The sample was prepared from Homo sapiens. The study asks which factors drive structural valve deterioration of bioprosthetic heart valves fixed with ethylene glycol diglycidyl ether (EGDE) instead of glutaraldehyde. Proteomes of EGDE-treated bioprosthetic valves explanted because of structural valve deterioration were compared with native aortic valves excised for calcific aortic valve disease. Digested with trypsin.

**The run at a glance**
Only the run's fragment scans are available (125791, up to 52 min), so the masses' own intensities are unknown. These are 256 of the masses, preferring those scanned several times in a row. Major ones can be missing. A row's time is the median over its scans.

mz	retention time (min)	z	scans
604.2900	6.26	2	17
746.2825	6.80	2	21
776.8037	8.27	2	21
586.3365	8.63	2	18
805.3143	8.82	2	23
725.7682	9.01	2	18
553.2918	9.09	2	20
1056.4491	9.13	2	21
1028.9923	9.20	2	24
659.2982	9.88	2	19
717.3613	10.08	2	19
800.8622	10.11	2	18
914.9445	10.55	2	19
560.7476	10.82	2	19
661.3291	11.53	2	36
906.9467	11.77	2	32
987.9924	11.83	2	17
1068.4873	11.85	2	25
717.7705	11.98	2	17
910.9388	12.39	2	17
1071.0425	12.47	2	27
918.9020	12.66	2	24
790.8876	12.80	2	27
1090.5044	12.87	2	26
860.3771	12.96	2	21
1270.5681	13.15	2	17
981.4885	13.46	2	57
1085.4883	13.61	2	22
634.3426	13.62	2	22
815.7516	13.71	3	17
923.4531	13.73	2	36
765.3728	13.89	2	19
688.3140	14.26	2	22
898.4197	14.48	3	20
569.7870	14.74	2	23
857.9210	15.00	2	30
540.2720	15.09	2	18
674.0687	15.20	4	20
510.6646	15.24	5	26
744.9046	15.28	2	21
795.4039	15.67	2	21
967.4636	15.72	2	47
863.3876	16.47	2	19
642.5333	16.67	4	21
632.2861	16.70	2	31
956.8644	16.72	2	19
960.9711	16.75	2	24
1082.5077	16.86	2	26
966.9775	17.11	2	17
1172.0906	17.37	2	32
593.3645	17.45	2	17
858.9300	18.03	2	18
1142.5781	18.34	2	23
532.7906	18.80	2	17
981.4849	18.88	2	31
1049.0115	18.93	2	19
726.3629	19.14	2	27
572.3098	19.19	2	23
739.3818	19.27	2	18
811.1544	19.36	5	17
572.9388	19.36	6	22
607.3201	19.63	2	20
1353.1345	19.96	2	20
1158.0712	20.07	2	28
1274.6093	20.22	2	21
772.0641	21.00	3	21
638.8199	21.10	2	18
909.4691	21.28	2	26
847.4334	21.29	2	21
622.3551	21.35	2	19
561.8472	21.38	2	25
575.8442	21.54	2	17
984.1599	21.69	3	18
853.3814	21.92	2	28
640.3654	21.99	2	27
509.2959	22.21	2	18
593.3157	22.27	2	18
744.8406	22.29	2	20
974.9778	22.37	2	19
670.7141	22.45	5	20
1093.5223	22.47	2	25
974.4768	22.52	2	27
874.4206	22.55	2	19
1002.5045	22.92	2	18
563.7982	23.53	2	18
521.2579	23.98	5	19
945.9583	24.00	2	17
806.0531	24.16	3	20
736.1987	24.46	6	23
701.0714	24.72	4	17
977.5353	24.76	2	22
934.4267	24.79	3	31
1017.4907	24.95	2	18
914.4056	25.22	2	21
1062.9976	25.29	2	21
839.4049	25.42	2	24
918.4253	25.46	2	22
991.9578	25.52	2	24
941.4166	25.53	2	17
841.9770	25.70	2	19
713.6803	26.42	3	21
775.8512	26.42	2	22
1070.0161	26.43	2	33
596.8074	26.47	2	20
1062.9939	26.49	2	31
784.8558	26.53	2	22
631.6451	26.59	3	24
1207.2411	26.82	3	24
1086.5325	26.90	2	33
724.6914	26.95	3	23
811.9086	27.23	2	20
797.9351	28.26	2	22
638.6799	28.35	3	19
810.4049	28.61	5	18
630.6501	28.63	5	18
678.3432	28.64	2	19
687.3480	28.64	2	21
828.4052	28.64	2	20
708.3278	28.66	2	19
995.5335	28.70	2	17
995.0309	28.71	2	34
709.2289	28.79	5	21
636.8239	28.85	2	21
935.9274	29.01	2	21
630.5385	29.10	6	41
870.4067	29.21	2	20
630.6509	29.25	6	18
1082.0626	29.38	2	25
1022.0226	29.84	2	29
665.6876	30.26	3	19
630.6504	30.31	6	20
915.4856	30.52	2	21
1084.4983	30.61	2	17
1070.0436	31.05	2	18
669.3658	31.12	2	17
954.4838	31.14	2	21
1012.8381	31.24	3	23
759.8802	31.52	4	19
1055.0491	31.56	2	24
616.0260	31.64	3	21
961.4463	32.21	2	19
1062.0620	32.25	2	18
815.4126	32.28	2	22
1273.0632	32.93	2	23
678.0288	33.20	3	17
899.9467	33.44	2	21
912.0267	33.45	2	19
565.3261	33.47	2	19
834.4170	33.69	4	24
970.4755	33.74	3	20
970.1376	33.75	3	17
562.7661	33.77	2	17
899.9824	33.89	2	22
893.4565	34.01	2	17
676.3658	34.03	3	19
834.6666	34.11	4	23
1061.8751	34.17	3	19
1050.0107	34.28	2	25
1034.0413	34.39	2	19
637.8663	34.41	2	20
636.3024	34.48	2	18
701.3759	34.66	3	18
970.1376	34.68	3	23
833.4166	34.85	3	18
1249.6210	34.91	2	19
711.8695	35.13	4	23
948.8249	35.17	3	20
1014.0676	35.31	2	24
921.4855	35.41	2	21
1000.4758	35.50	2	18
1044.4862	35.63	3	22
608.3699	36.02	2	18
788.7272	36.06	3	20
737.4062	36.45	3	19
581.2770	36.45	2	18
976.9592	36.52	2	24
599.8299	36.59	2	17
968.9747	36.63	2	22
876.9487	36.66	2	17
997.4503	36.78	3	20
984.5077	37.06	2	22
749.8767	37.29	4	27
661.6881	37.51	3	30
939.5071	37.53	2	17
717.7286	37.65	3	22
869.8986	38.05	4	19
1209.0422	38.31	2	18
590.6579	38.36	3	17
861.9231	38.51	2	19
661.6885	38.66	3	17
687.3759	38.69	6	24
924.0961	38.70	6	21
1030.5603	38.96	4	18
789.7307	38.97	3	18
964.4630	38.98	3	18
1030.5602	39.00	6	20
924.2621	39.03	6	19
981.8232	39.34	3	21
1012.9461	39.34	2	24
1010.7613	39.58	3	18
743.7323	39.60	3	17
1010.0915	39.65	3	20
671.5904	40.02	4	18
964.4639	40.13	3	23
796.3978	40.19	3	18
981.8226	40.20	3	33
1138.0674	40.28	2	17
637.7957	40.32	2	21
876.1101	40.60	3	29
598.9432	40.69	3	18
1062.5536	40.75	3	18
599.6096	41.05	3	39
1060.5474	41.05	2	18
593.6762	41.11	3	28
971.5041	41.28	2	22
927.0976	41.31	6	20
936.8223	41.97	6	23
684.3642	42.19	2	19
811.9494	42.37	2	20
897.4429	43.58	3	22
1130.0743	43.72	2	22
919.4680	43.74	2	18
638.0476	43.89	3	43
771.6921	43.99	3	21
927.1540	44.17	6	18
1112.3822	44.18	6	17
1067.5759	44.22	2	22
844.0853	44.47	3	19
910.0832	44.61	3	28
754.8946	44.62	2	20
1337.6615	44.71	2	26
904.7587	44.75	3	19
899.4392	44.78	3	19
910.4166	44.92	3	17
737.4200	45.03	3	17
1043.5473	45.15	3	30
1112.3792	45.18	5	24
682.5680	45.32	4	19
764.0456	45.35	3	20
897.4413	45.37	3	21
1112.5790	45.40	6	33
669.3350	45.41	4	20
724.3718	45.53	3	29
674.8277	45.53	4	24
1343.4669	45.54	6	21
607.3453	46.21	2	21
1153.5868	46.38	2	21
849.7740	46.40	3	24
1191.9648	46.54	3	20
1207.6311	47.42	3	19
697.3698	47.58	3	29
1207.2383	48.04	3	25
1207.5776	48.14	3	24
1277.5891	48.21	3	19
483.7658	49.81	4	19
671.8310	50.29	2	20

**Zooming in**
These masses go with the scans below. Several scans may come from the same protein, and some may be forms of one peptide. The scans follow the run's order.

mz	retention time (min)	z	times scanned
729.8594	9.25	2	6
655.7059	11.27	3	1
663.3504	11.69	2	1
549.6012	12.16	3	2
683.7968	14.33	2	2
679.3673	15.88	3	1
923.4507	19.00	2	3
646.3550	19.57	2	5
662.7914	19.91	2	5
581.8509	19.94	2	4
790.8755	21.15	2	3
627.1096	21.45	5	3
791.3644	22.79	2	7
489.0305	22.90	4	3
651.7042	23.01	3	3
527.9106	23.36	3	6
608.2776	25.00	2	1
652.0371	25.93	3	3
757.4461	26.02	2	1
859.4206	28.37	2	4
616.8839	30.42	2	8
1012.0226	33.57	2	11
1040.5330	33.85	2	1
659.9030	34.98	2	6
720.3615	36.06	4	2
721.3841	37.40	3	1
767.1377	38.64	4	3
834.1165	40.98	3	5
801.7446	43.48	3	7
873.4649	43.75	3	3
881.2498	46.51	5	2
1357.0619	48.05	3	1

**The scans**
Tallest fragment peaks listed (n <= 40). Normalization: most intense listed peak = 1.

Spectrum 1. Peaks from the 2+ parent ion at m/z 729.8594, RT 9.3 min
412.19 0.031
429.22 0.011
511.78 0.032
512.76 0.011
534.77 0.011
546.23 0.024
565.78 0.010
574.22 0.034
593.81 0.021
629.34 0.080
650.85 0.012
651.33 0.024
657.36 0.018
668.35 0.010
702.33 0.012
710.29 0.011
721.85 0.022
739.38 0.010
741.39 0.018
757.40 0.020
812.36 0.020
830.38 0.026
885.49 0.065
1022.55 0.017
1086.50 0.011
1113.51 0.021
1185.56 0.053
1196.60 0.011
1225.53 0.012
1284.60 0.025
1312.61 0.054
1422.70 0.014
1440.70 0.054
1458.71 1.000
Marked peaks: 629.34 -> y5, 757.40 -> y6 +Q, 885.49 -> y7 +K, 1022.55 -> y8 +H, 511.78 -> y8++, 574.22 -> b5, 702.33 -> b6 +K, 830.38 -> b7 +Q, 1113.51 -> b9 +PW, 1312.61 -> b11 +QA, 812.36 -> b7-H2O, 546.23 -> a5, 1458.71 -> precursor, 429.22 -> internal YHK
Best hit: GTDYHKQPWQAK
Probability: 99%
Source protein: Complement factor B (CFB, P00751)

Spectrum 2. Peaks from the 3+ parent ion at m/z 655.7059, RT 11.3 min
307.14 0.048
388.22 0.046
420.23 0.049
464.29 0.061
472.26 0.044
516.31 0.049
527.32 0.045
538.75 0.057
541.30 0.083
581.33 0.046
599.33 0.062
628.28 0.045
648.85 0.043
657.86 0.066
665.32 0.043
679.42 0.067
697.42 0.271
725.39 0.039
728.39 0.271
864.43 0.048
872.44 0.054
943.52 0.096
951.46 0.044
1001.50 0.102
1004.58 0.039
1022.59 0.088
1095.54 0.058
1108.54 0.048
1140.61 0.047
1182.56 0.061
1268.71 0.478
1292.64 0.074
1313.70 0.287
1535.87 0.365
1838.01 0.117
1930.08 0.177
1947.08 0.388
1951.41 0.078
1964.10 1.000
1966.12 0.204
Marked peaks: 388.22 -> y4, 516.31 -> y5 +K, 728.39 -> y7 +PD, 943.52 -> y9 +SK, 472.26 -> y9++, 1268.71 -> y12 +PVE, 1535.87 -> y15 +PAV, 527.32 -> b5, 697.42 -> b7 +AV, 1022.59 -> b10 +PVE, 420.23 -> y8-NH3++, 581.33 -> b6-NH3, 679.42 -> b7-H2O, 1004.58 -> b10-H2O, 464.29 -> internal PAVPV
Best hit: KSLTPAVPVESKPDKPSGK
Probability: 90%
Source protein: Calpastatin (CAST, P20810)

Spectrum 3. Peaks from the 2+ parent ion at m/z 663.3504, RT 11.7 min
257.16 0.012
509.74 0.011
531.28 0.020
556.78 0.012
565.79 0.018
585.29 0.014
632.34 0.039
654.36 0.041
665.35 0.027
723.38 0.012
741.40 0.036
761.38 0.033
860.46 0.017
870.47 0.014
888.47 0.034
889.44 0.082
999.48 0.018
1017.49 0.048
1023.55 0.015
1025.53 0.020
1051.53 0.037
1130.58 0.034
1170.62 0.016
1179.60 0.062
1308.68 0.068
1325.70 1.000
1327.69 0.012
Marked peaks: 741.40 -> b7, 888.47 -> b8 +F, 1051.53 -> b9 +Y, 1179.60 -> b10 +Q, 257.16 -> y2-H2O, 870.47 -> b8-H2O, 1325.70 -> precursor
Best hit: RQLAGQSFYQK
Probability: 90%
Source protein: Filamin-binding LIM protein 1 (FBLIM1, Q8WUP2)

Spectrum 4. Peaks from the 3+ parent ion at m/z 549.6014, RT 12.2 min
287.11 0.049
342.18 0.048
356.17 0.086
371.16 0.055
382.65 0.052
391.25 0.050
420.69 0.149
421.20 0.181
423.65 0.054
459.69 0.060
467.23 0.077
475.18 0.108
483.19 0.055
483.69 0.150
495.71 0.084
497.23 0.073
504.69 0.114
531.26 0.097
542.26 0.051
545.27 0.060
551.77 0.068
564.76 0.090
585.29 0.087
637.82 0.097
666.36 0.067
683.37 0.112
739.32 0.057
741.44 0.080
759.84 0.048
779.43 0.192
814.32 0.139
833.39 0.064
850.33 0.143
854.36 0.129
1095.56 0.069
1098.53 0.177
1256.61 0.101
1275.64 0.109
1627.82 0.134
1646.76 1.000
Marked peaks: 545.27 -> y9++, 637.82 -> y11++ +GK, 666.36 -> y12++ +G, 814.32 -> b9-NH3
Best hit: DEAGGKSGEKPK[Carboxymethyl]EEK
Probability: 15%
Alternatives: DEAGGKSGEK[Carboxymethyl]PKEEK (15%); ANRMEHKSGSLSSSR (5%); anything else (65%)
Source protein: Leiomodin-1 (LMOD1, P29536), if the peptide is right

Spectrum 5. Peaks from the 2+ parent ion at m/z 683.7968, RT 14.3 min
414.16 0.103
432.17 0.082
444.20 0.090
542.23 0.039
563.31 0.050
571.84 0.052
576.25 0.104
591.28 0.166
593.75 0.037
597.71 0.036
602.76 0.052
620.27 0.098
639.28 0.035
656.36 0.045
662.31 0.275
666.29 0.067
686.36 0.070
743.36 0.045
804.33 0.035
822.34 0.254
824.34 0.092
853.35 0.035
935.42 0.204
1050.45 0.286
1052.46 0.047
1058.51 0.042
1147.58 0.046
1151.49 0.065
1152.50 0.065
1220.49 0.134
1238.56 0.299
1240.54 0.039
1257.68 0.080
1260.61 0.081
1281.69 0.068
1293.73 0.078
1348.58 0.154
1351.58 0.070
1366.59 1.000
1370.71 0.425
Marked peaks: 444.20 -> y3 +C[Carbamidomethyl]HK, 591.28 -> y4 +F, 662.31 -> y5 +A, 822.34 -> y6 +C[Carbamidomethyl], 935.42 -> y7 +I, 1050.45 -> y8 +D, 1151.49 -> y9 +T, 576.25 -> y9++, 432.17 -> b5, 1220.49 -> b11, 414.16 -> b5-H2O, 1366.59 -> precursor, 1152.50 -> y9 13C
Best hit: GASTDIC[Carbamidomethyl]AFC[Carbamidomethyl]HK
Probability: 99%
Source protein: Filamin-binding LIM protein 1 (FBLIM1, Q8WUP2)

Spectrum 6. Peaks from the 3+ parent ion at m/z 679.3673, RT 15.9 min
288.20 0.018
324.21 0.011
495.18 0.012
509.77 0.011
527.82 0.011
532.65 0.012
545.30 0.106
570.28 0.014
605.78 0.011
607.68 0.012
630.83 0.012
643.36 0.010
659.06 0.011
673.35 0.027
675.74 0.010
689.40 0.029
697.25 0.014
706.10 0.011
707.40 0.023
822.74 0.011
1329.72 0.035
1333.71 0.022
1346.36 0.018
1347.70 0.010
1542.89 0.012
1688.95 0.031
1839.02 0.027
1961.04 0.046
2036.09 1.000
Marked peaks: none made
Best hit: no confident match

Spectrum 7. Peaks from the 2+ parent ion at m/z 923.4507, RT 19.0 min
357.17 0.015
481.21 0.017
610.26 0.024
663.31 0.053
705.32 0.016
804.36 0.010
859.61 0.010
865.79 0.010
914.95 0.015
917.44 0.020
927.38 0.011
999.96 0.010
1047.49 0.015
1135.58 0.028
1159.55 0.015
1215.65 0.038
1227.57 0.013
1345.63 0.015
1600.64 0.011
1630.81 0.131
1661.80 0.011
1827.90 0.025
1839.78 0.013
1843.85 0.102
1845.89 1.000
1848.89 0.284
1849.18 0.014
Marked peaks: 663.31 -> y7, 1135.58 -> y11, 1630.81 -> y15, 481.21 -> b4, 610.26 -> b5 +E, 914.95 -> precursor-NH3++, 1845.89 -> precursor
Best hit: SQHQETPVYLGATAGMR
Probability: 90%
Source protein: Ectonucleoside triphosphate diphosphohydrolase 1 (ENTPD1, P49961)

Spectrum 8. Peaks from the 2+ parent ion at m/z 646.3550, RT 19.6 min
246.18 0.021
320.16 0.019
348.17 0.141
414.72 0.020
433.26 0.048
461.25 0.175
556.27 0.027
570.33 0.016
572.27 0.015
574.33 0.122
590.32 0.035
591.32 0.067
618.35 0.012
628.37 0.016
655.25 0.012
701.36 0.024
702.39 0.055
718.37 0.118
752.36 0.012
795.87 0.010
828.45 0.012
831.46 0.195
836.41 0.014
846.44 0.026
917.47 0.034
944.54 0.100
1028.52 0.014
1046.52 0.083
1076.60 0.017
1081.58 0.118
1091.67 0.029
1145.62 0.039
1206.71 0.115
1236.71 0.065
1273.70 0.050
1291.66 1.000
Marked peaks: 590.32 -> y5, 718.37 -> y6 +Q, 831.46 -> y7 +L, 461.25 -> b4, 574.33 -> b5 +L, 702.39 -> b6 +Q, 433.26 -> a4
Best hit: KFQGLQQTVDK
Probability: 60%
Alternatives: KFQGLQQTDVK (25%)
Two adjacent residues could be the other way round.
Source protein: Cubilin (CUBN, O60494), if the peptide is right

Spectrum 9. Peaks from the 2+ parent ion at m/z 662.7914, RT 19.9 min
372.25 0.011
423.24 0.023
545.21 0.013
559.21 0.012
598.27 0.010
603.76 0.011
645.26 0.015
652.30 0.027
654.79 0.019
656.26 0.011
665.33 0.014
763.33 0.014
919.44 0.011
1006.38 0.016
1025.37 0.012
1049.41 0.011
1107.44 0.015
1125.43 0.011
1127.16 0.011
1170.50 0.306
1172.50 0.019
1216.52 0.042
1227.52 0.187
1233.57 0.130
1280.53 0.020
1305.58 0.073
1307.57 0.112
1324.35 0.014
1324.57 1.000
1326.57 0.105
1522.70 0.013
Marked peaks: 652.30 -> y5, 545.21 -> b4, 763.33 -> y6-NH3, 1170.50 -> y9-NH3, 656.26 -> b5-NH3, 1324.57 -> precursor
Best hit: HFMEQASFD[Carbamidomethyl]R
Probability: 35%
Alternatives: anything else (65%)
Source protein: NACHT and WD repeat domain-containing protein 2 (NWD2, Q9ULI1), if the peptide is right

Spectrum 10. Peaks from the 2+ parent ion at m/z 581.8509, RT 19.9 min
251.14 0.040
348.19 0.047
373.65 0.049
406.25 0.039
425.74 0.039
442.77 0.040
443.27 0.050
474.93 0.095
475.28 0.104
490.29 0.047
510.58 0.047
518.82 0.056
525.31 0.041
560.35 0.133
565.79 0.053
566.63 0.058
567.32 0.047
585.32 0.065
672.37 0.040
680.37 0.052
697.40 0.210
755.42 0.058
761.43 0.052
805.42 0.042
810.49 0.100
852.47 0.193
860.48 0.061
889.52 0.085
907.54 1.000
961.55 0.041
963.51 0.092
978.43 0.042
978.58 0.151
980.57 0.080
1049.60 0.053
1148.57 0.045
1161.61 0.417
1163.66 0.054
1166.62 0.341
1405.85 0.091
Marked peaks: 348.19 -> y3 +NSK, 697.40 -> y6 +LHV, 810.49 -> y7 +I, 907.54 -> y8 +P, 978.58 -> y9 +A, 1049.60 -> y10 +A, 525.31 -> y10++, 680.37 -> y6-NH3, 889.52 -> y8-H2O, 961.55 -> y9-NH3, 560.35 -> internal PILHV
Best hit: IAAPILHVNSK
Probability: 99%
Source protein: Glutathione hydrolase 5 proenzyme (GGT5, P36269)

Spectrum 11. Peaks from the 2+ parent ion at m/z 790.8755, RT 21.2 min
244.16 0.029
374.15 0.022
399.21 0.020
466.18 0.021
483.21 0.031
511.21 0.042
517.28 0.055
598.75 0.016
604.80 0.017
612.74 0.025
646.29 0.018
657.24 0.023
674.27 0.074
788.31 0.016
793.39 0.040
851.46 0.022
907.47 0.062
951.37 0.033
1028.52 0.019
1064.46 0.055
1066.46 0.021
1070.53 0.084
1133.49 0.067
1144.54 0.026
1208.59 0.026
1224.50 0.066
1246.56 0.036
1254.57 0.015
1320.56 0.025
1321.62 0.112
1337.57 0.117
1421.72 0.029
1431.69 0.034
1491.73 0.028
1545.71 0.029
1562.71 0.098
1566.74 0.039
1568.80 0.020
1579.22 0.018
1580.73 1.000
Marked peaks: 244.16 -> y2 +PK, 517.28 -> y4 +C[Carbamidomethyl]L, 907.47 -> y8, 1070.53 -> y9 +Y, 1321.62 -> y11 +NH, 374.15 -> b3 +C[Carbamidomethyl]VN, 511.21 -> b4 +H, 674.27 -> b5 +Y, 788.31 -> b7 +GG, 951.37 -> b8 +Y, 1064.46 -> b9 +L, 1224.50 -> b10 +C[Carbamidomethyl], 612.74 -> b10++, 1337.57 -> b11 +L, 657.24 -> b5-NH3, 1320.56 -> b11-NH3, 483.21 -> a4, 1580.73 -> precursor
Best hit: C[Carbamidomethyl]VNHYGGYLC[Carbamidomethyl]LPK
Probability: 90%
Source protein: EGF-containing fibulin-like extracellular matrix protein 1 (EFEMP1, Q12805)

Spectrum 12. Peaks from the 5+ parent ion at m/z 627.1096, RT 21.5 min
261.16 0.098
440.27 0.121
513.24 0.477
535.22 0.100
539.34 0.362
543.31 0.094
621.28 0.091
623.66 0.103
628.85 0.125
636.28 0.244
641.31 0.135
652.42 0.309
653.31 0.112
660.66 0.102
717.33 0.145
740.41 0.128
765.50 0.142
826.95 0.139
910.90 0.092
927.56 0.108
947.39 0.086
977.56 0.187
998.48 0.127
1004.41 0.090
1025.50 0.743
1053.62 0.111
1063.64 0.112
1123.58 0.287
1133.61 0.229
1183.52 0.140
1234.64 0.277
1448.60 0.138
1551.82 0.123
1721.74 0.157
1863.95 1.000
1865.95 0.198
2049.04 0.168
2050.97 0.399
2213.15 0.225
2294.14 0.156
Marked peaks: 440.27 -> y3 +HKR, 539.34 -> y4 +V, 652.42 -> y5 +I, 765.50 -> y6 +L, 1063.64 -> y10, 1551.82 -> y14, 1863.95 -> y17 +PNT, 1025.50 -> y19++ +AD, 261.16 -> b2 +FL, 636.28 -> b6, 717.33 -> b7-H2O
Best hit: FLC[Carbamidomethyl]TGGVSPYADPNTC[Carbamidomethyl]RGDSGGPLIVHKR
Probability: 90%
Source protein: Complement factor B (CFB, P00751)

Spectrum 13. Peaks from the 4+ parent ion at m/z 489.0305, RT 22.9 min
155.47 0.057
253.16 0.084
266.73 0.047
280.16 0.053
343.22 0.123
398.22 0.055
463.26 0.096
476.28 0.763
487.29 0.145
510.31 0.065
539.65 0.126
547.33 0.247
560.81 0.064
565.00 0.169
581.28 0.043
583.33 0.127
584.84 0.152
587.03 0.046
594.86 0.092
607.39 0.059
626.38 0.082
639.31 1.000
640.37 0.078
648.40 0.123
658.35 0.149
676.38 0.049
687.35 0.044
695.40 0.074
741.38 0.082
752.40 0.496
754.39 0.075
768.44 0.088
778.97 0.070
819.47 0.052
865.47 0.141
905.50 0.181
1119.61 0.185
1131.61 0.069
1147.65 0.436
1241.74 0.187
Marked peaks: 476.28 -> y4, 547.33 -> y5 +A, 1241.74 -> y11, 398.22 -> b3 +FLH, 583.33 -> b10++, 658.35 -> y6-NH3, 581.28 -> b5-H2O, 1147.65 -> b10-H2O, 695.40 -> b12-NH3++
Best hit: FLHNSILRPSLQASTLR
Probability: 90%
Source protein: Glutathione hydrolase 5 proenzyme (GGT5, P36269)

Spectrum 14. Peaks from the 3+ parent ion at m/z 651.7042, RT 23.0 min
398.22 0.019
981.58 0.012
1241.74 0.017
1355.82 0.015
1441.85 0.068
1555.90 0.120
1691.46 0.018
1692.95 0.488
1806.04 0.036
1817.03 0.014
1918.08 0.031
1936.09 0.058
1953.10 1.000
Marked peaks: 1241.74 -> y11, 1441.85 -> y13 +SI, 1555.90 -> y14 +N, 1692.95 -> y15 +H, 1806.04 -> y16 +L, 398.22 -> b3 +FLH, 981.58 -> b8, 1953.10 -> precursor
Best hit: FLHNSILRPSLQASTLR
Probability: 90%
Source protein: Glutathione hydrolase 5 proenzyme (GGT5, P36269)

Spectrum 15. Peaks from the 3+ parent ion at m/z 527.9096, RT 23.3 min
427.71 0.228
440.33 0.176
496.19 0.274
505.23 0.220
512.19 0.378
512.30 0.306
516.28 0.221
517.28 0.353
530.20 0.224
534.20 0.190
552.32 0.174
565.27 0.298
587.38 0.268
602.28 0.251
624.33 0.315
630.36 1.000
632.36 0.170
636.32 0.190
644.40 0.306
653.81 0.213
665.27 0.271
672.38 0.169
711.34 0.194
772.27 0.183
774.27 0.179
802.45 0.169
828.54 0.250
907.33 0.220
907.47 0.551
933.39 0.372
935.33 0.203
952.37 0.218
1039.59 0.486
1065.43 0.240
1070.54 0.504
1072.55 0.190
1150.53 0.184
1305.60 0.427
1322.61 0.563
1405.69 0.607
Relative to scan 11, this peptide measures about 0.97 Da heavier. The peaks in common include scan 11's y4, y8 and y9. Moved by the same mass: that scan's b9 to 1065.43, y11 to 1322.61.
Marked peaks: 517.28 -> y4, 630.36 -> y5 +L, 907.47 -> y8 +GGY, 1070.54 -> y9 +Y, 1322.61 -> y11 +N[Deamidated]H, 711.34 -> y12++ +V, 512.19 -> b4, 952.37 -> b8, 1065.43 -> b9 +L, 1305.60 -> y11-NH3, 772.27 -> b7-NH3, 935.33 -> b8-NH3
Best hit: C[Carbamidomethyl]VN[Deamidated]HYGGYLC[Carbamidomethyl]LPK
Probability: 95%
Source protein: EGF-containing fibulin-like extracellular matrix protein 1 (EFEMP1, Q12805)

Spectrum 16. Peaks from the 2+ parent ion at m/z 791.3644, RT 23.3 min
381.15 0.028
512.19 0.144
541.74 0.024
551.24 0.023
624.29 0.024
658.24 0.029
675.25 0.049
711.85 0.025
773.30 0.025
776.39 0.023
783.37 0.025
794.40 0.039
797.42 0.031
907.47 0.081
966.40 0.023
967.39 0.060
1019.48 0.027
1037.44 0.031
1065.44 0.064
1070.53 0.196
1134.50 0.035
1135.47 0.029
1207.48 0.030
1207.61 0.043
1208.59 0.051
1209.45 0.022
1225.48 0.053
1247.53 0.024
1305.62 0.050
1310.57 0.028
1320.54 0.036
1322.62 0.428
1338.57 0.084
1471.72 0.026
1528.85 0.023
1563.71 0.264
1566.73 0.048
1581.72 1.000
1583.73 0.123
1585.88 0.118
The same neutral mass as scan 15, in a different charge state and at about the same time. Recurring here: that scan's b4, b9, y8, y9 and y11.
Marked peaks: 907.47 -> y8, 1070.53 -> y9 +Y, 1207.61 -> y10 +H, 1322.62 -> y11 +N[Deamidated], 512.19 -> b4, 675.25 -> b5 +Y, 1065.44 -> b9, 1225.48 -> b10 +C[Carbamidomethyl], 1338.57 -> b11 +L, 776.39 -> y6-NH3, 658.24 -> b5-NH3, 1207.48 -> b10-H2O, 1320.54 -> b11-H2O, 1310.57 -> a11, 1581.72 -> precursor
Best hit: C[Carbamidomethyl]VN[Deamidated]HYGGYLC[Carbamidomethyl]LPK
Probability: 98%
Source protein: EGF-containing fibulin-like extracellular matrix protein 1 (EFEMP1, Q12805)

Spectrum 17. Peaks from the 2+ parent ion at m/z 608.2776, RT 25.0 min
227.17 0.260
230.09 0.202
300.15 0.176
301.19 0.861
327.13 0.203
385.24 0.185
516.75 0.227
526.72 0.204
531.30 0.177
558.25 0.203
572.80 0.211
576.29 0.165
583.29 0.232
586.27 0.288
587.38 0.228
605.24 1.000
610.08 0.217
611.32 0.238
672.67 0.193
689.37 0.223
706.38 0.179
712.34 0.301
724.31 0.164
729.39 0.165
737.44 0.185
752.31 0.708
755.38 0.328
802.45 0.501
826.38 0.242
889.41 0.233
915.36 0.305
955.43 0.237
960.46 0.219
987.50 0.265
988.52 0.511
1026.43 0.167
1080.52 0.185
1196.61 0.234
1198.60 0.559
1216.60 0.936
Marked peaks: none made
Best hit: no peptide assigned

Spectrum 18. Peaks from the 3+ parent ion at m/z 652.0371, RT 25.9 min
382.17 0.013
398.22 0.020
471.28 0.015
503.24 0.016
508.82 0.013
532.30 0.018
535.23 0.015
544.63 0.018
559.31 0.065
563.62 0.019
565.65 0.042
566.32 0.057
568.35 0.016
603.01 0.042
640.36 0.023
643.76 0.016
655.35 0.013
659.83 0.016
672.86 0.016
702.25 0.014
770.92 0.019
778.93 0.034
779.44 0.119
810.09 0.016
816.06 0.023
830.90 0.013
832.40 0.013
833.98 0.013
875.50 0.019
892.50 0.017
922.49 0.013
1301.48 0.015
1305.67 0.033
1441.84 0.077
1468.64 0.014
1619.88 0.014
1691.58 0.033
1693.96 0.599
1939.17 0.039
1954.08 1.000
Marked peaks: none made
Best hit: unidentified

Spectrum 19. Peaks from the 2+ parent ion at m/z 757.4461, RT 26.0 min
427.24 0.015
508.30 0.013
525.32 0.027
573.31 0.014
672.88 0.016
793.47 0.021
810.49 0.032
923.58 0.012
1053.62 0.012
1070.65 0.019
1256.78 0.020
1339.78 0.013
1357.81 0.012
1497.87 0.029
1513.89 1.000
Marked peaks: 525.32 -> y4, 810.49 -> y7 +TLA, 923.58 -> y8 +I, 1070.65 -> y9 +F, 1339.78 -> b13, 508.30 -> y4-NH3, 793.47 -> y7-NH3, 1053.62 -> y9-NH3, 573.31 -> b6-H2O, 1513.89 -> precursor
Best hit: VASSVFITLAPPRR
Probability: 90%
Source protein: Filamin-binding LIM protein 1 (FBLIM1, Q8WUP2)

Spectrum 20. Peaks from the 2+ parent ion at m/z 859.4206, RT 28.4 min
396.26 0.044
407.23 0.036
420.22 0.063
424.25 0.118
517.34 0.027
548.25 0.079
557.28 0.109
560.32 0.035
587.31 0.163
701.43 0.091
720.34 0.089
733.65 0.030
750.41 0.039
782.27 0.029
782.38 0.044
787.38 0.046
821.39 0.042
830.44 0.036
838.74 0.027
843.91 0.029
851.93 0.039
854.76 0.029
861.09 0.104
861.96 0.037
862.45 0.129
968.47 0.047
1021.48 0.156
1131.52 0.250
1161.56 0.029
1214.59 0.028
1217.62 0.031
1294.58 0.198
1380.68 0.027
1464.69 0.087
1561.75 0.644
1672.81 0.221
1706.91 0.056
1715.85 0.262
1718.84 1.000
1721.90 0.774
Marked peaks: 420.22 -> y4, 557.28 -> y5 +H, 720.34 -> y6 +Y, 821.39 -> y7 +T, 968.47 -> y8 +F, 1131.52 -> y9 +Y, 1294.58 -> y10 +Y, 1464.69 -> y12 +GL, 1561.75 -> y13 +P, 424.25 -> b4, 587.31 -> b5 +Y, 1161.56 -> b9, 396.26 -> a4
Best hit: [Carbamidomethyl]-VPGLYYFTYHASSR
Probability: 85%
Alternatives: anything else (15%)
Source protein: Complement C1q subcomponent subunit B (C1QB, P02746)

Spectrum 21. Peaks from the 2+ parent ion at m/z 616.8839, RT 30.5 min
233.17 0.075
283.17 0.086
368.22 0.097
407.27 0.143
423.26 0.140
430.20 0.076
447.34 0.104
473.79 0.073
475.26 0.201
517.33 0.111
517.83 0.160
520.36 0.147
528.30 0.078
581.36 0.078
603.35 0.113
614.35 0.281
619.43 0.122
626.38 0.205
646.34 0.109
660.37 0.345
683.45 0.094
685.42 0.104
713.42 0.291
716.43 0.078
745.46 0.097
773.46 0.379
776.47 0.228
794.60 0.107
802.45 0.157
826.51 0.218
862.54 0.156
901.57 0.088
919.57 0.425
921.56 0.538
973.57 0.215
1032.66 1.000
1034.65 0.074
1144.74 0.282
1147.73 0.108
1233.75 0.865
Marked peaks: 407.27 -> y3 +FLK, 520.36 -> y4 +L, 619.43 -> y5 +V, 862.54 -> y7 +KD, 919.57 -> y8 +G, 1032.66 -> y9 +L, 614.35 -> b6, 713.42 -> b7 +V, 826.51 -> b8 +L, 973.57 -> b9 +F, 716.43 -> y6-H2O, 423.26 -> y7-NH3++, 901.57 -> y8-H2O, 475.26 -> internal DVLF
Best hit: SLLGKDVLFLK
Probability: 99%
Source protein: Phosphoglycerate kinase 1 (PGK1, P00558) (or a close relative)

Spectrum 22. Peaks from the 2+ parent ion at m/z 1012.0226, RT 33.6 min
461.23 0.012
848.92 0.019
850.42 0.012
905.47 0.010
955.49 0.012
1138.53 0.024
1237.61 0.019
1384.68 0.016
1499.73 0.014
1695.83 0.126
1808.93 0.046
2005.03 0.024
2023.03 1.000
Marked peaks: 461.23 -> y4, 1138.53 -> y10, 1237.61 -> y11 +V, 1384.68 -> y12 +F, 1499.73 -> y13 +D, 1695.83 -> y15 +PV, 1808.93 -> y16 +L, 955.49 -> y17++ +T, 2023.03 -> precursor
Best hit: ITLPVDFVTADKFDENAK
Probability: 90%
Source protein: Phosphoglycerate kinase 1 (PGK1, P00558)

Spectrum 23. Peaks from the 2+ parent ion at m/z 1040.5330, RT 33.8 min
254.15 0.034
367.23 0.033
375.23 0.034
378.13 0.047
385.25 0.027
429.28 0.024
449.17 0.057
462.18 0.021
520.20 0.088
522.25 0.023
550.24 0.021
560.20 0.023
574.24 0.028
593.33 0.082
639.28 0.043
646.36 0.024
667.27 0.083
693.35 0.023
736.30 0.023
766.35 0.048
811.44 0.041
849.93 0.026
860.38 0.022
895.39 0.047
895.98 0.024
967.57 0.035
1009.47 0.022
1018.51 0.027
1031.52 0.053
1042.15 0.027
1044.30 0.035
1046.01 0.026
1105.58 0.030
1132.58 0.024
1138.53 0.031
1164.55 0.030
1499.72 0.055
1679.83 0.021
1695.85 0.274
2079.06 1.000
Marked peaks: 1138.53 -> y10, 1499.72 -> y13 +DFV, 1695.85 -> y15 +PV, 254.15 -> b2-H2O, 367.23 -> b3-H2O, 1031.52 -> precursor-H2O++
Best hit: [Carbamidomethyl]-ITLPVDFVTADKFDENAK
Probability: 35%
Alternatives: anything else (65%)
Source protein: Phosphoglycerate kinase 1 (PGK1, P00558), if the peptide is right

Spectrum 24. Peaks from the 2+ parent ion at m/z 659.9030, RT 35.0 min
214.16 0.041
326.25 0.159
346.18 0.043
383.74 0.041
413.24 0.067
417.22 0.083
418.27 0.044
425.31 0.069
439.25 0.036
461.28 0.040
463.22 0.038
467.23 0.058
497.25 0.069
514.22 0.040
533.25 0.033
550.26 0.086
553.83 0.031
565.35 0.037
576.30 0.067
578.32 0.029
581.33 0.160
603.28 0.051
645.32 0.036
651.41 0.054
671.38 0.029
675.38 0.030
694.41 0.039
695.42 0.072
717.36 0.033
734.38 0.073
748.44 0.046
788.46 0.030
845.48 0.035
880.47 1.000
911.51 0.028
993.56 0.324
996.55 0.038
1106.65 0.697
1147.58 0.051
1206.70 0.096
Marked peaks: 880.47 -> y7, 993.56 -> y8 +L, 1106.65 -> y9 +L, 553.83 -> y9++, 326.25 -> b3 +VLL
Best hit: VLLLTTEVFRK
Probability: 60%
Alternatives: anything else (40%)
Source protein: Angiopoietin-related protein 5 (ANGPTL5, Q86XS5), if the peptide is right

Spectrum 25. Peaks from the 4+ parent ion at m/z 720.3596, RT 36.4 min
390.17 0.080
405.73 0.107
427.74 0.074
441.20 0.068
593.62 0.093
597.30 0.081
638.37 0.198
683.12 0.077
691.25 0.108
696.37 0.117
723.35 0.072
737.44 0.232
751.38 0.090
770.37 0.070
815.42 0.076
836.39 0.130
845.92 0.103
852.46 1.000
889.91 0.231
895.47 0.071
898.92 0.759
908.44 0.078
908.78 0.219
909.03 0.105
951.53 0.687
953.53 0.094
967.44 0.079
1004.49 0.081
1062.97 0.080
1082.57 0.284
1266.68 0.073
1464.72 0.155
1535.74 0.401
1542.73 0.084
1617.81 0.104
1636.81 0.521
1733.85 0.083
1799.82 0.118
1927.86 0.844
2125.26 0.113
Marked peaks: none made
Best hit: not identified

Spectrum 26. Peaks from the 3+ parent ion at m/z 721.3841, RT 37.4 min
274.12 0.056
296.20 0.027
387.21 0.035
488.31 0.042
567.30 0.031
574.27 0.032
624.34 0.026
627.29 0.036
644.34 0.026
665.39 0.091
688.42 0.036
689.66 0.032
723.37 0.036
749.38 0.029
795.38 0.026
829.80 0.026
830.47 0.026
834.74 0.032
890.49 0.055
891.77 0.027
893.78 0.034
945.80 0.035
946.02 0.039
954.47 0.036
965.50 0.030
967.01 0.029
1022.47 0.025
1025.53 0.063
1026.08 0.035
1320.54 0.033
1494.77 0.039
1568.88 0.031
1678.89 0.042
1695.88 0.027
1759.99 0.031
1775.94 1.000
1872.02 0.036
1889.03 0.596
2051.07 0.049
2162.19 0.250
Marked peaks: 665.39 -> y10++, 1678.89 -> y13 +SFD, 1775.94 -> y14 +P, 1889.03 -> y15 +L, 274.12 -> b2 +LC[Carbamidomethyl], 387.21 -> b3 +L, 1872.02 -> y15-NH3
Best hit: LC[Carbamidomethyl]LPSFDKLELLEC[Carbamidomethyl]IRR
Probability: 90%
Source protein: Branched-chain-amino-acid aminotransferase, mitochondrial (BCAT2, O15382)

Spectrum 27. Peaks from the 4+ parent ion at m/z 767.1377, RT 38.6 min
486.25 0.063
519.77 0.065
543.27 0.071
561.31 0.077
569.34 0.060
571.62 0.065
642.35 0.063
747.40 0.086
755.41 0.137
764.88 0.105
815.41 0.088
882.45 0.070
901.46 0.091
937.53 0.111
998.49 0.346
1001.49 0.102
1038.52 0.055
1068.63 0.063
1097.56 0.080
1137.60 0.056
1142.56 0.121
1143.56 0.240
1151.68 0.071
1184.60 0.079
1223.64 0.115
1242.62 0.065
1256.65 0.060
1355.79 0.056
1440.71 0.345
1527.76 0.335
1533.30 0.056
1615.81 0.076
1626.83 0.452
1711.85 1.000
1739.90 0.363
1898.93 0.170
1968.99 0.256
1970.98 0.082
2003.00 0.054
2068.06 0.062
Marked peaks: 901.46 -> y9, 1038.52 -> y10 +H, 519.77 -> y10++, 1137.60 -> y11 +V, 1711.85 -> y16, 1968.99 -> y19 +SGI, 2068.06 -> y20 +V, 755.41 -> b7, 998.49 -> b9 +DQ, 1097.56 -> b10 +V, 1184.60 -> b11 +S, 882.45 -> b17-H2O++
Best hit: GLRDEALDQVSGIPGC[Carbamidomethyl]IFVHASGFIGGHR
Probability: 90%
Source protein: MYG1 exonuclease (MYG1, Q9HB07)

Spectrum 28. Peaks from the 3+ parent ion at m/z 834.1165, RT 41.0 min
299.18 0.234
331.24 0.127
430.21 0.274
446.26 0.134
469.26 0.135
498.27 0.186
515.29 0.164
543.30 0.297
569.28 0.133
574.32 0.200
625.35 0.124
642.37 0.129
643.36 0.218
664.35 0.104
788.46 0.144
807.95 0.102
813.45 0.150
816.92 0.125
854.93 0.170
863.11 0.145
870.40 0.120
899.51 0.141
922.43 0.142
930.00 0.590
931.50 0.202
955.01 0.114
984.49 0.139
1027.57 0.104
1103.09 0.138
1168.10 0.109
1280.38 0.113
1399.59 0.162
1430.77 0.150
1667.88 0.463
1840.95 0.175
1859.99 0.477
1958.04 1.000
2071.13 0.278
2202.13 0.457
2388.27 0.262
Marked peaks: 331.24 -> y3 +LAK, 446.26 -> y4 +D, 574.32 -> y5 +Q, 788.46 -> y7 +TL, 1430.77 -> y13, 807.95 -> y15++ +IA, 930.00 -> y17++ +ED, 1958.04 -> y18 +V, 2071.13 -> y19 +L, 2202.13 -> y20 +M, 299.18 -> b3 +LGQ, 430.21 -> b4 +M, 543.30 -> b5 +L, 642.37 -> b6 +V, 664.35 -> b12++, 1840.95 -> y17-H2O, 1027.57 -> y19-NH3++, 955.01 -> b18-H2O++
Best hit: LGQMLVEDIAKEGSQLTLQDLAK
Probability: 99%
Source protein: Glutathione hydrolase 5 proenzyme (GGT5, P36269)

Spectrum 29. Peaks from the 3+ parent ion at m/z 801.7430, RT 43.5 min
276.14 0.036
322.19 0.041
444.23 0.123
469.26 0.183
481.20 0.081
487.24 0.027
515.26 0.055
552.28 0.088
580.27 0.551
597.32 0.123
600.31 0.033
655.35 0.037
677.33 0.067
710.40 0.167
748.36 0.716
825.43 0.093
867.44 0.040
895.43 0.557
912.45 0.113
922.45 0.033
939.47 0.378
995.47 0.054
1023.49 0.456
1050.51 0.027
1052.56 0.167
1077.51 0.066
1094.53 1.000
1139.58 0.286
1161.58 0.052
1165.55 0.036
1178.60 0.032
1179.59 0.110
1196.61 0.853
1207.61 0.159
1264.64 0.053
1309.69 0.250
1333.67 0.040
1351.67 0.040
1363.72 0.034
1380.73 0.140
Marked peaks: 322.19 -> y2 +FR, 469.26 -> y3 +F, 597.32 -> y4 +Q, 710.40 -> y5 +L, 825.43 -> y6 +D, 939.47 -> y7 +N, 1052.56 -> y8 +L, 1139.58 -> y9 +S, 1196.61 -> y10 +G, 1309.69 -> y11 +L, 655.35 -> y11++, 1380.73 -> y12 +A, 481.20 -> b4, 580.27 -> b5 +V, 677.33 -> b6 +P, 748.36 -> b7 +A, 895.43 -> b8 +F, 1023.49 -> b9 +Q, 1094.53 -> b10 +A, 1207.61 -> b11 +L, 1264.64 -> b12 +G, 1351.67 -> b13 +S, 1178.60 -> y10-H2O, 1179.59 -> y10-NH3, 1333.67 -> b13-H2O, 552.28 -> a5, 867.44 -> a8, 276.14 -> internal FQ, 444.23 -> internal PAFQ, 515.26 -> internal PAFQA
Best hit: HVEDVPAFQALGSLNDLQFFR
Probability: 99%
Source protein: Zinc-alpha-2-glycoprotein (AZGP1, P25311)

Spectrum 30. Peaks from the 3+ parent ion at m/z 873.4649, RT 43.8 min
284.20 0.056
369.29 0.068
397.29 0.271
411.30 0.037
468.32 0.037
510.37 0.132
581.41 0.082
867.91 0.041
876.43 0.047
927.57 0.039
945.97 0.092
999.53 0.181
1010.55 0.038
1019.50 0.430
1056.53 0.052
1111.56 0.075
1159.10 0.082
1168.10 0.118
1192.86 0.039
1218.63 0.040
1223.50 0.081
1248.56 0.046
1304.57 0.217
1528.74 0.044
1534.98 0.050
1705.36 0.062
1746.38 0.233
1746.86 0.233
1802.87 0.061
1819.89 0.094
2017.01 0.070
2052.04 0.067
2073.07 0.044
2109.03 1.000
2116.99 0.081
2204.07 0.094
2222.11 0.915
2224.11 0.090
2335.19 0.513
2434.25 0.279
Marked peaks: 2109.03 -> y17, 2222.11 -> y18 +L, 1111.56 -> y18++, 2335.19 -> y19 +I, 1168.10 -> y19++, 284.20 -> b2 +[Carbamidomethyl]-LI, 397.29 -> b3 +I, 510.37 -> b4 +L, 2204.07 -> y18-H2O, 1159.10 -> y19-H2O++, 876.43 -> b15-H2O++, 369.29 -> a3
Best hit: [Carbamidomethyl]-LIILEHYSQASEWAAKYIRNR
Probability: 40%
Alternatives: anything else (60%)
Source protein: Glucosamine-6-phosphate deaminase 1 (GNPDA1, P46926), if the peptide is right

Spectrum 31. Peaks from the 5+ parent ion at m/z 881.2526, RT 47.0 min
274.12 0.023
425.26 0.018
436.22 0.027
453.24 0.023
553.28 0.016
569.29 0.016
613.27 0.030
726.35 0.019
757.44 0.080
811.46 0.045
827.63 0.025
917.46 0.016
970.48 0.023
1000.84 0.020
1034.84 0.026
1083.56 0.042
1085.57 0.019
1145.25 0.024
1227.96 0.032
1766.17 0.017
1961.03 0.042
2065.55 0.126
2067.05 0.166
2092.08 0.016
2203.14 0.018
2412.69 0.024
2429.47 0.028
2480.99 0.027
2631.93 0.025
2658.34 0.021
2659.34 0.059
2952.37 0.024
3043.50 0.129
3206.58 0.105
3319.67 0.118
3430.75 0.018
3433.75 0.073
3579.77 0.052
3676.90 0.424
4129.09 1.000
Marked peaks: 757.44 -> y6, 917.46 -> y7 +C[Carbamidomethyl], 1961.03 -> y16, 2203.14 -> y18 +NK, 3043.50 -> y26, 3206.58 -> y27 +Y, 3319.67 -> y28 +L, 3579.77 -> y30 +FL, 3676.90 -> y31 +P, 4129.09 -> y36, 274.12 -> b2 +LC[Carbamidomethyl], 613.27 -> b6, 726.35 -> b7 +L, 970.48 -> b9 +PF, 1083.56 -> b10 +L, 453.24 -> internal PGGQL
Best hit: LC[Carbamidomethyl]PGGQLPFLLYGTEVHTDTNKIEEFLEAVLC[Carbamidomethyl]PPRYPK
Probability: 90%
Source protein: Chloride intracellular channel protein 1 (CLIC1, O00299)

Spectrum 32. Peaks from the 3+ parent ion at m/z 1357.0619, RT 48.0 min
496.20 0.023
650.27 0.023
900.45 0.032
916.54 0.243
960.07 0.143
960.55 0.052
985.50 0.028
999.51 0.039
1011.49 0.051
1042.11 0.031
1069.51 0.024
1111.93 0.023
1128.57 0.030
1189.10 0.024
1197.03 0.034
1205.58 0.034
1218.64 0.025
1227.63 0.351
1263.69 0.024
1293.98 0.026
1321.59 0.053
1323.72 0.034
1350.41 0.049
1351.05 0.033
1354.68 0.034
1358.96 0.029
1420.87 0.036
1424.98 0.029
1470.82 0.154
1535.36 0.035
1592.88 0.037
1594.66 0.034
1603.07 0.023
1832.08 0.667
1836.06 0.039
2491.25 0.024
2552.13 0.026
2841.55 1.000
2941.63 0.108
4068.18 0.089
Marked peaks: 1832.08 -> y18, 916.54 -> y18++, 960.07 -> y19++ +S, 2841.55 -> y27, 1470.82 -> y28++ +V, 1535.36 -> y29++ +E, 999.51 -> b9, 1128.57 -> b10 +E, 1227.63 -> b11 +V, 1351.05 -> precursor-NH3+++, 4068.18 -> precursor
Best hit: FQPEVVDALEVPLGDYTLYSPPPPAGGAILSFILNVLR via the M+1 peak
Probability: 60%
Alternatives: anything else (40%)
Source protein: Glutathione hydrolase 5 proenzyme (GGT5, P36269), if the peptide is right

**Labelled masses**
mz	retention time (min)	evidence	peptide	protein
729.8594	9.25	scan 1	GTDYHKQPWQAK	CFB
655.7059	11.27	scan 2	KSLTPAVPVESKPDKPSGK	CAST
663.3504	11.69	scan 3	RQLAGQSFYQK	FBLIM1
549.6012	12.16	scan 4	DEAGGKSGEKPK[Carboxymethyl]EEK (only a guess)	LMOD1, if the peptide is right
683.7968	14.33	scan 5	GASTDIC[Carbamidomethyl]AFC[Carbamidomethyl]HK	FBLIM1
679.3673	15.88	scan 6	not assigned	-
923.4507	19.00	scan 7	SQHQETPVYLGATAGMR	ENTPD1
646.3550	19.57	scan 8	KFQGLQQTVDK (uncertain)	CUBN, if the peptide is right
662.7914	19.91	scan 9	HFMEQASFD[Carbamidomethyl]R (only a guess)	NWD2, if the peptide is right
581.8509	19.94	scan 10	IAAPILHVNSK	GGT5
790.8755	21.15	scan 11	C[Carbamidomethyl]VNHYGGYLC[Carbamidomethyl]LPK	EFEMP1
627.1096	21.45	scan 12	FLC[Carbamidomethyl]TGGVSPYADPNTC[Carbamidomethyl]RGDSGGPLIVHKR	CFB
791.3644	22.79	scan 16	C[Carbamidomethyl]VN[Deamidated]HYGGYLC[Carbamidomethyl]LPK	EFEMP1
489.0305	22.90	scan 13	FLHNSILRPSLQASTLR	GGT5
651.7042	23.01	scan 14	FLHNSILRPSLQASTLR	GGT5
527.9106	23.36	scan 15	C[Carbamidomethyl]VN[Deamidated]HYGGYLC[Carbamidomethyl]LPK	EFEMP1
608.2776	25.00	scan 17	not assigned	-
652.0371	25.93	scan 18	not assigned	-
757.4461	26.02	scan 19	VASSVFITLAPPRR	FBLIM1
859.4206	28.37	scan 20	[Carbamidomethyl]-VPGLYYFTYHASSR	C1QB
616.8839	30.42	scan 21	SLLGKDVLFLK	PGK1 (or a close relative)
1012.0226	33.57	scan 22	ITLPVDFVTADKFDENAK	PGK1
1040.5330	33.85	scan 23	[Carbamidomethyl]-ITLPVDFVTADKFDENAK (only a guess)	PGK1, if the peptide is right
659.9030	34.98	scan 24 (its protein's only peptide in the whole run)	VLLLTTEVFRK (uncertain)	ANGPTL5, if the peptide is right (rests on one peptide)
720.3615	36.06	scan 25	not assigned	-
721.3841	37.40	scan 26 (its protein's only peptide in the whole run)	LC[Carbamidomethyl]LPSFDKLELLEC[Carbamidomethyl]IRR	BCAT2 (rests on one peptide)
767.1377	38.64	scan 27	GLRDEALDQVSGIPGC[Carbamidomethyl]IFVHASGFIGGHR	MYG1
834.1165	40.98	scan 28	LGQMLVEDIAKEGSQLTLQDLAK	GGT5
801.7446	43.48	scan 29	HVEDVPAFQALGSLNDLQFFR	AZGP1
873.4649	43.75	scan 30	[Carbamidomethyl]-LIILEHYSQASEWAAKYIRNR (only a guess)	GNPDA1, if the peptide is right
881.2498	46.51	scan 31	LC[Carbamidomethyl]PGGQLPFLLYGTEVHTDTNKIEEFLEAVLC[Carbamidomethyl]PPRYPK	CLIC1
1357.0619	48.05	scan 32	FQPEVVDALEVPLGDYTLYSPPPPAGGAILSFILNVLR via the M+1 peak (uncertain)	GGT5, if the peptide is right

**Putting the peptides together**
- Scans 1 and 12: 2 peptides of Complement factor B (CFB, P00751). These scans cover residues 487-498 and 680-708 of its 764 residues.
- Scans 3, 5 and 19: 3 peptides of Filamin-binding LIM protein 1 (FBLIM1, Q8WUP2). These scans cover residues 9-22, 177-188 and 216-226 of its 373 residues.
- Scans 10, 13, 14 and 28: 3 peptides of Glutathione hydrolase 5 proenzyme (GGT5, P36269). These scans cover residues 183-199, 240-262 and 517-527 of its 586 residues. Scan 32 may belong here too.
- Scans 21 and 22: 2 peptides of Phosphoglycerate kinase 1 (PGK1, P00558). These scans cover residues 87-97 and 280-297 of its 417 residues. 1 of the peptides could also come from a close relative. Scan 23 may belong here too.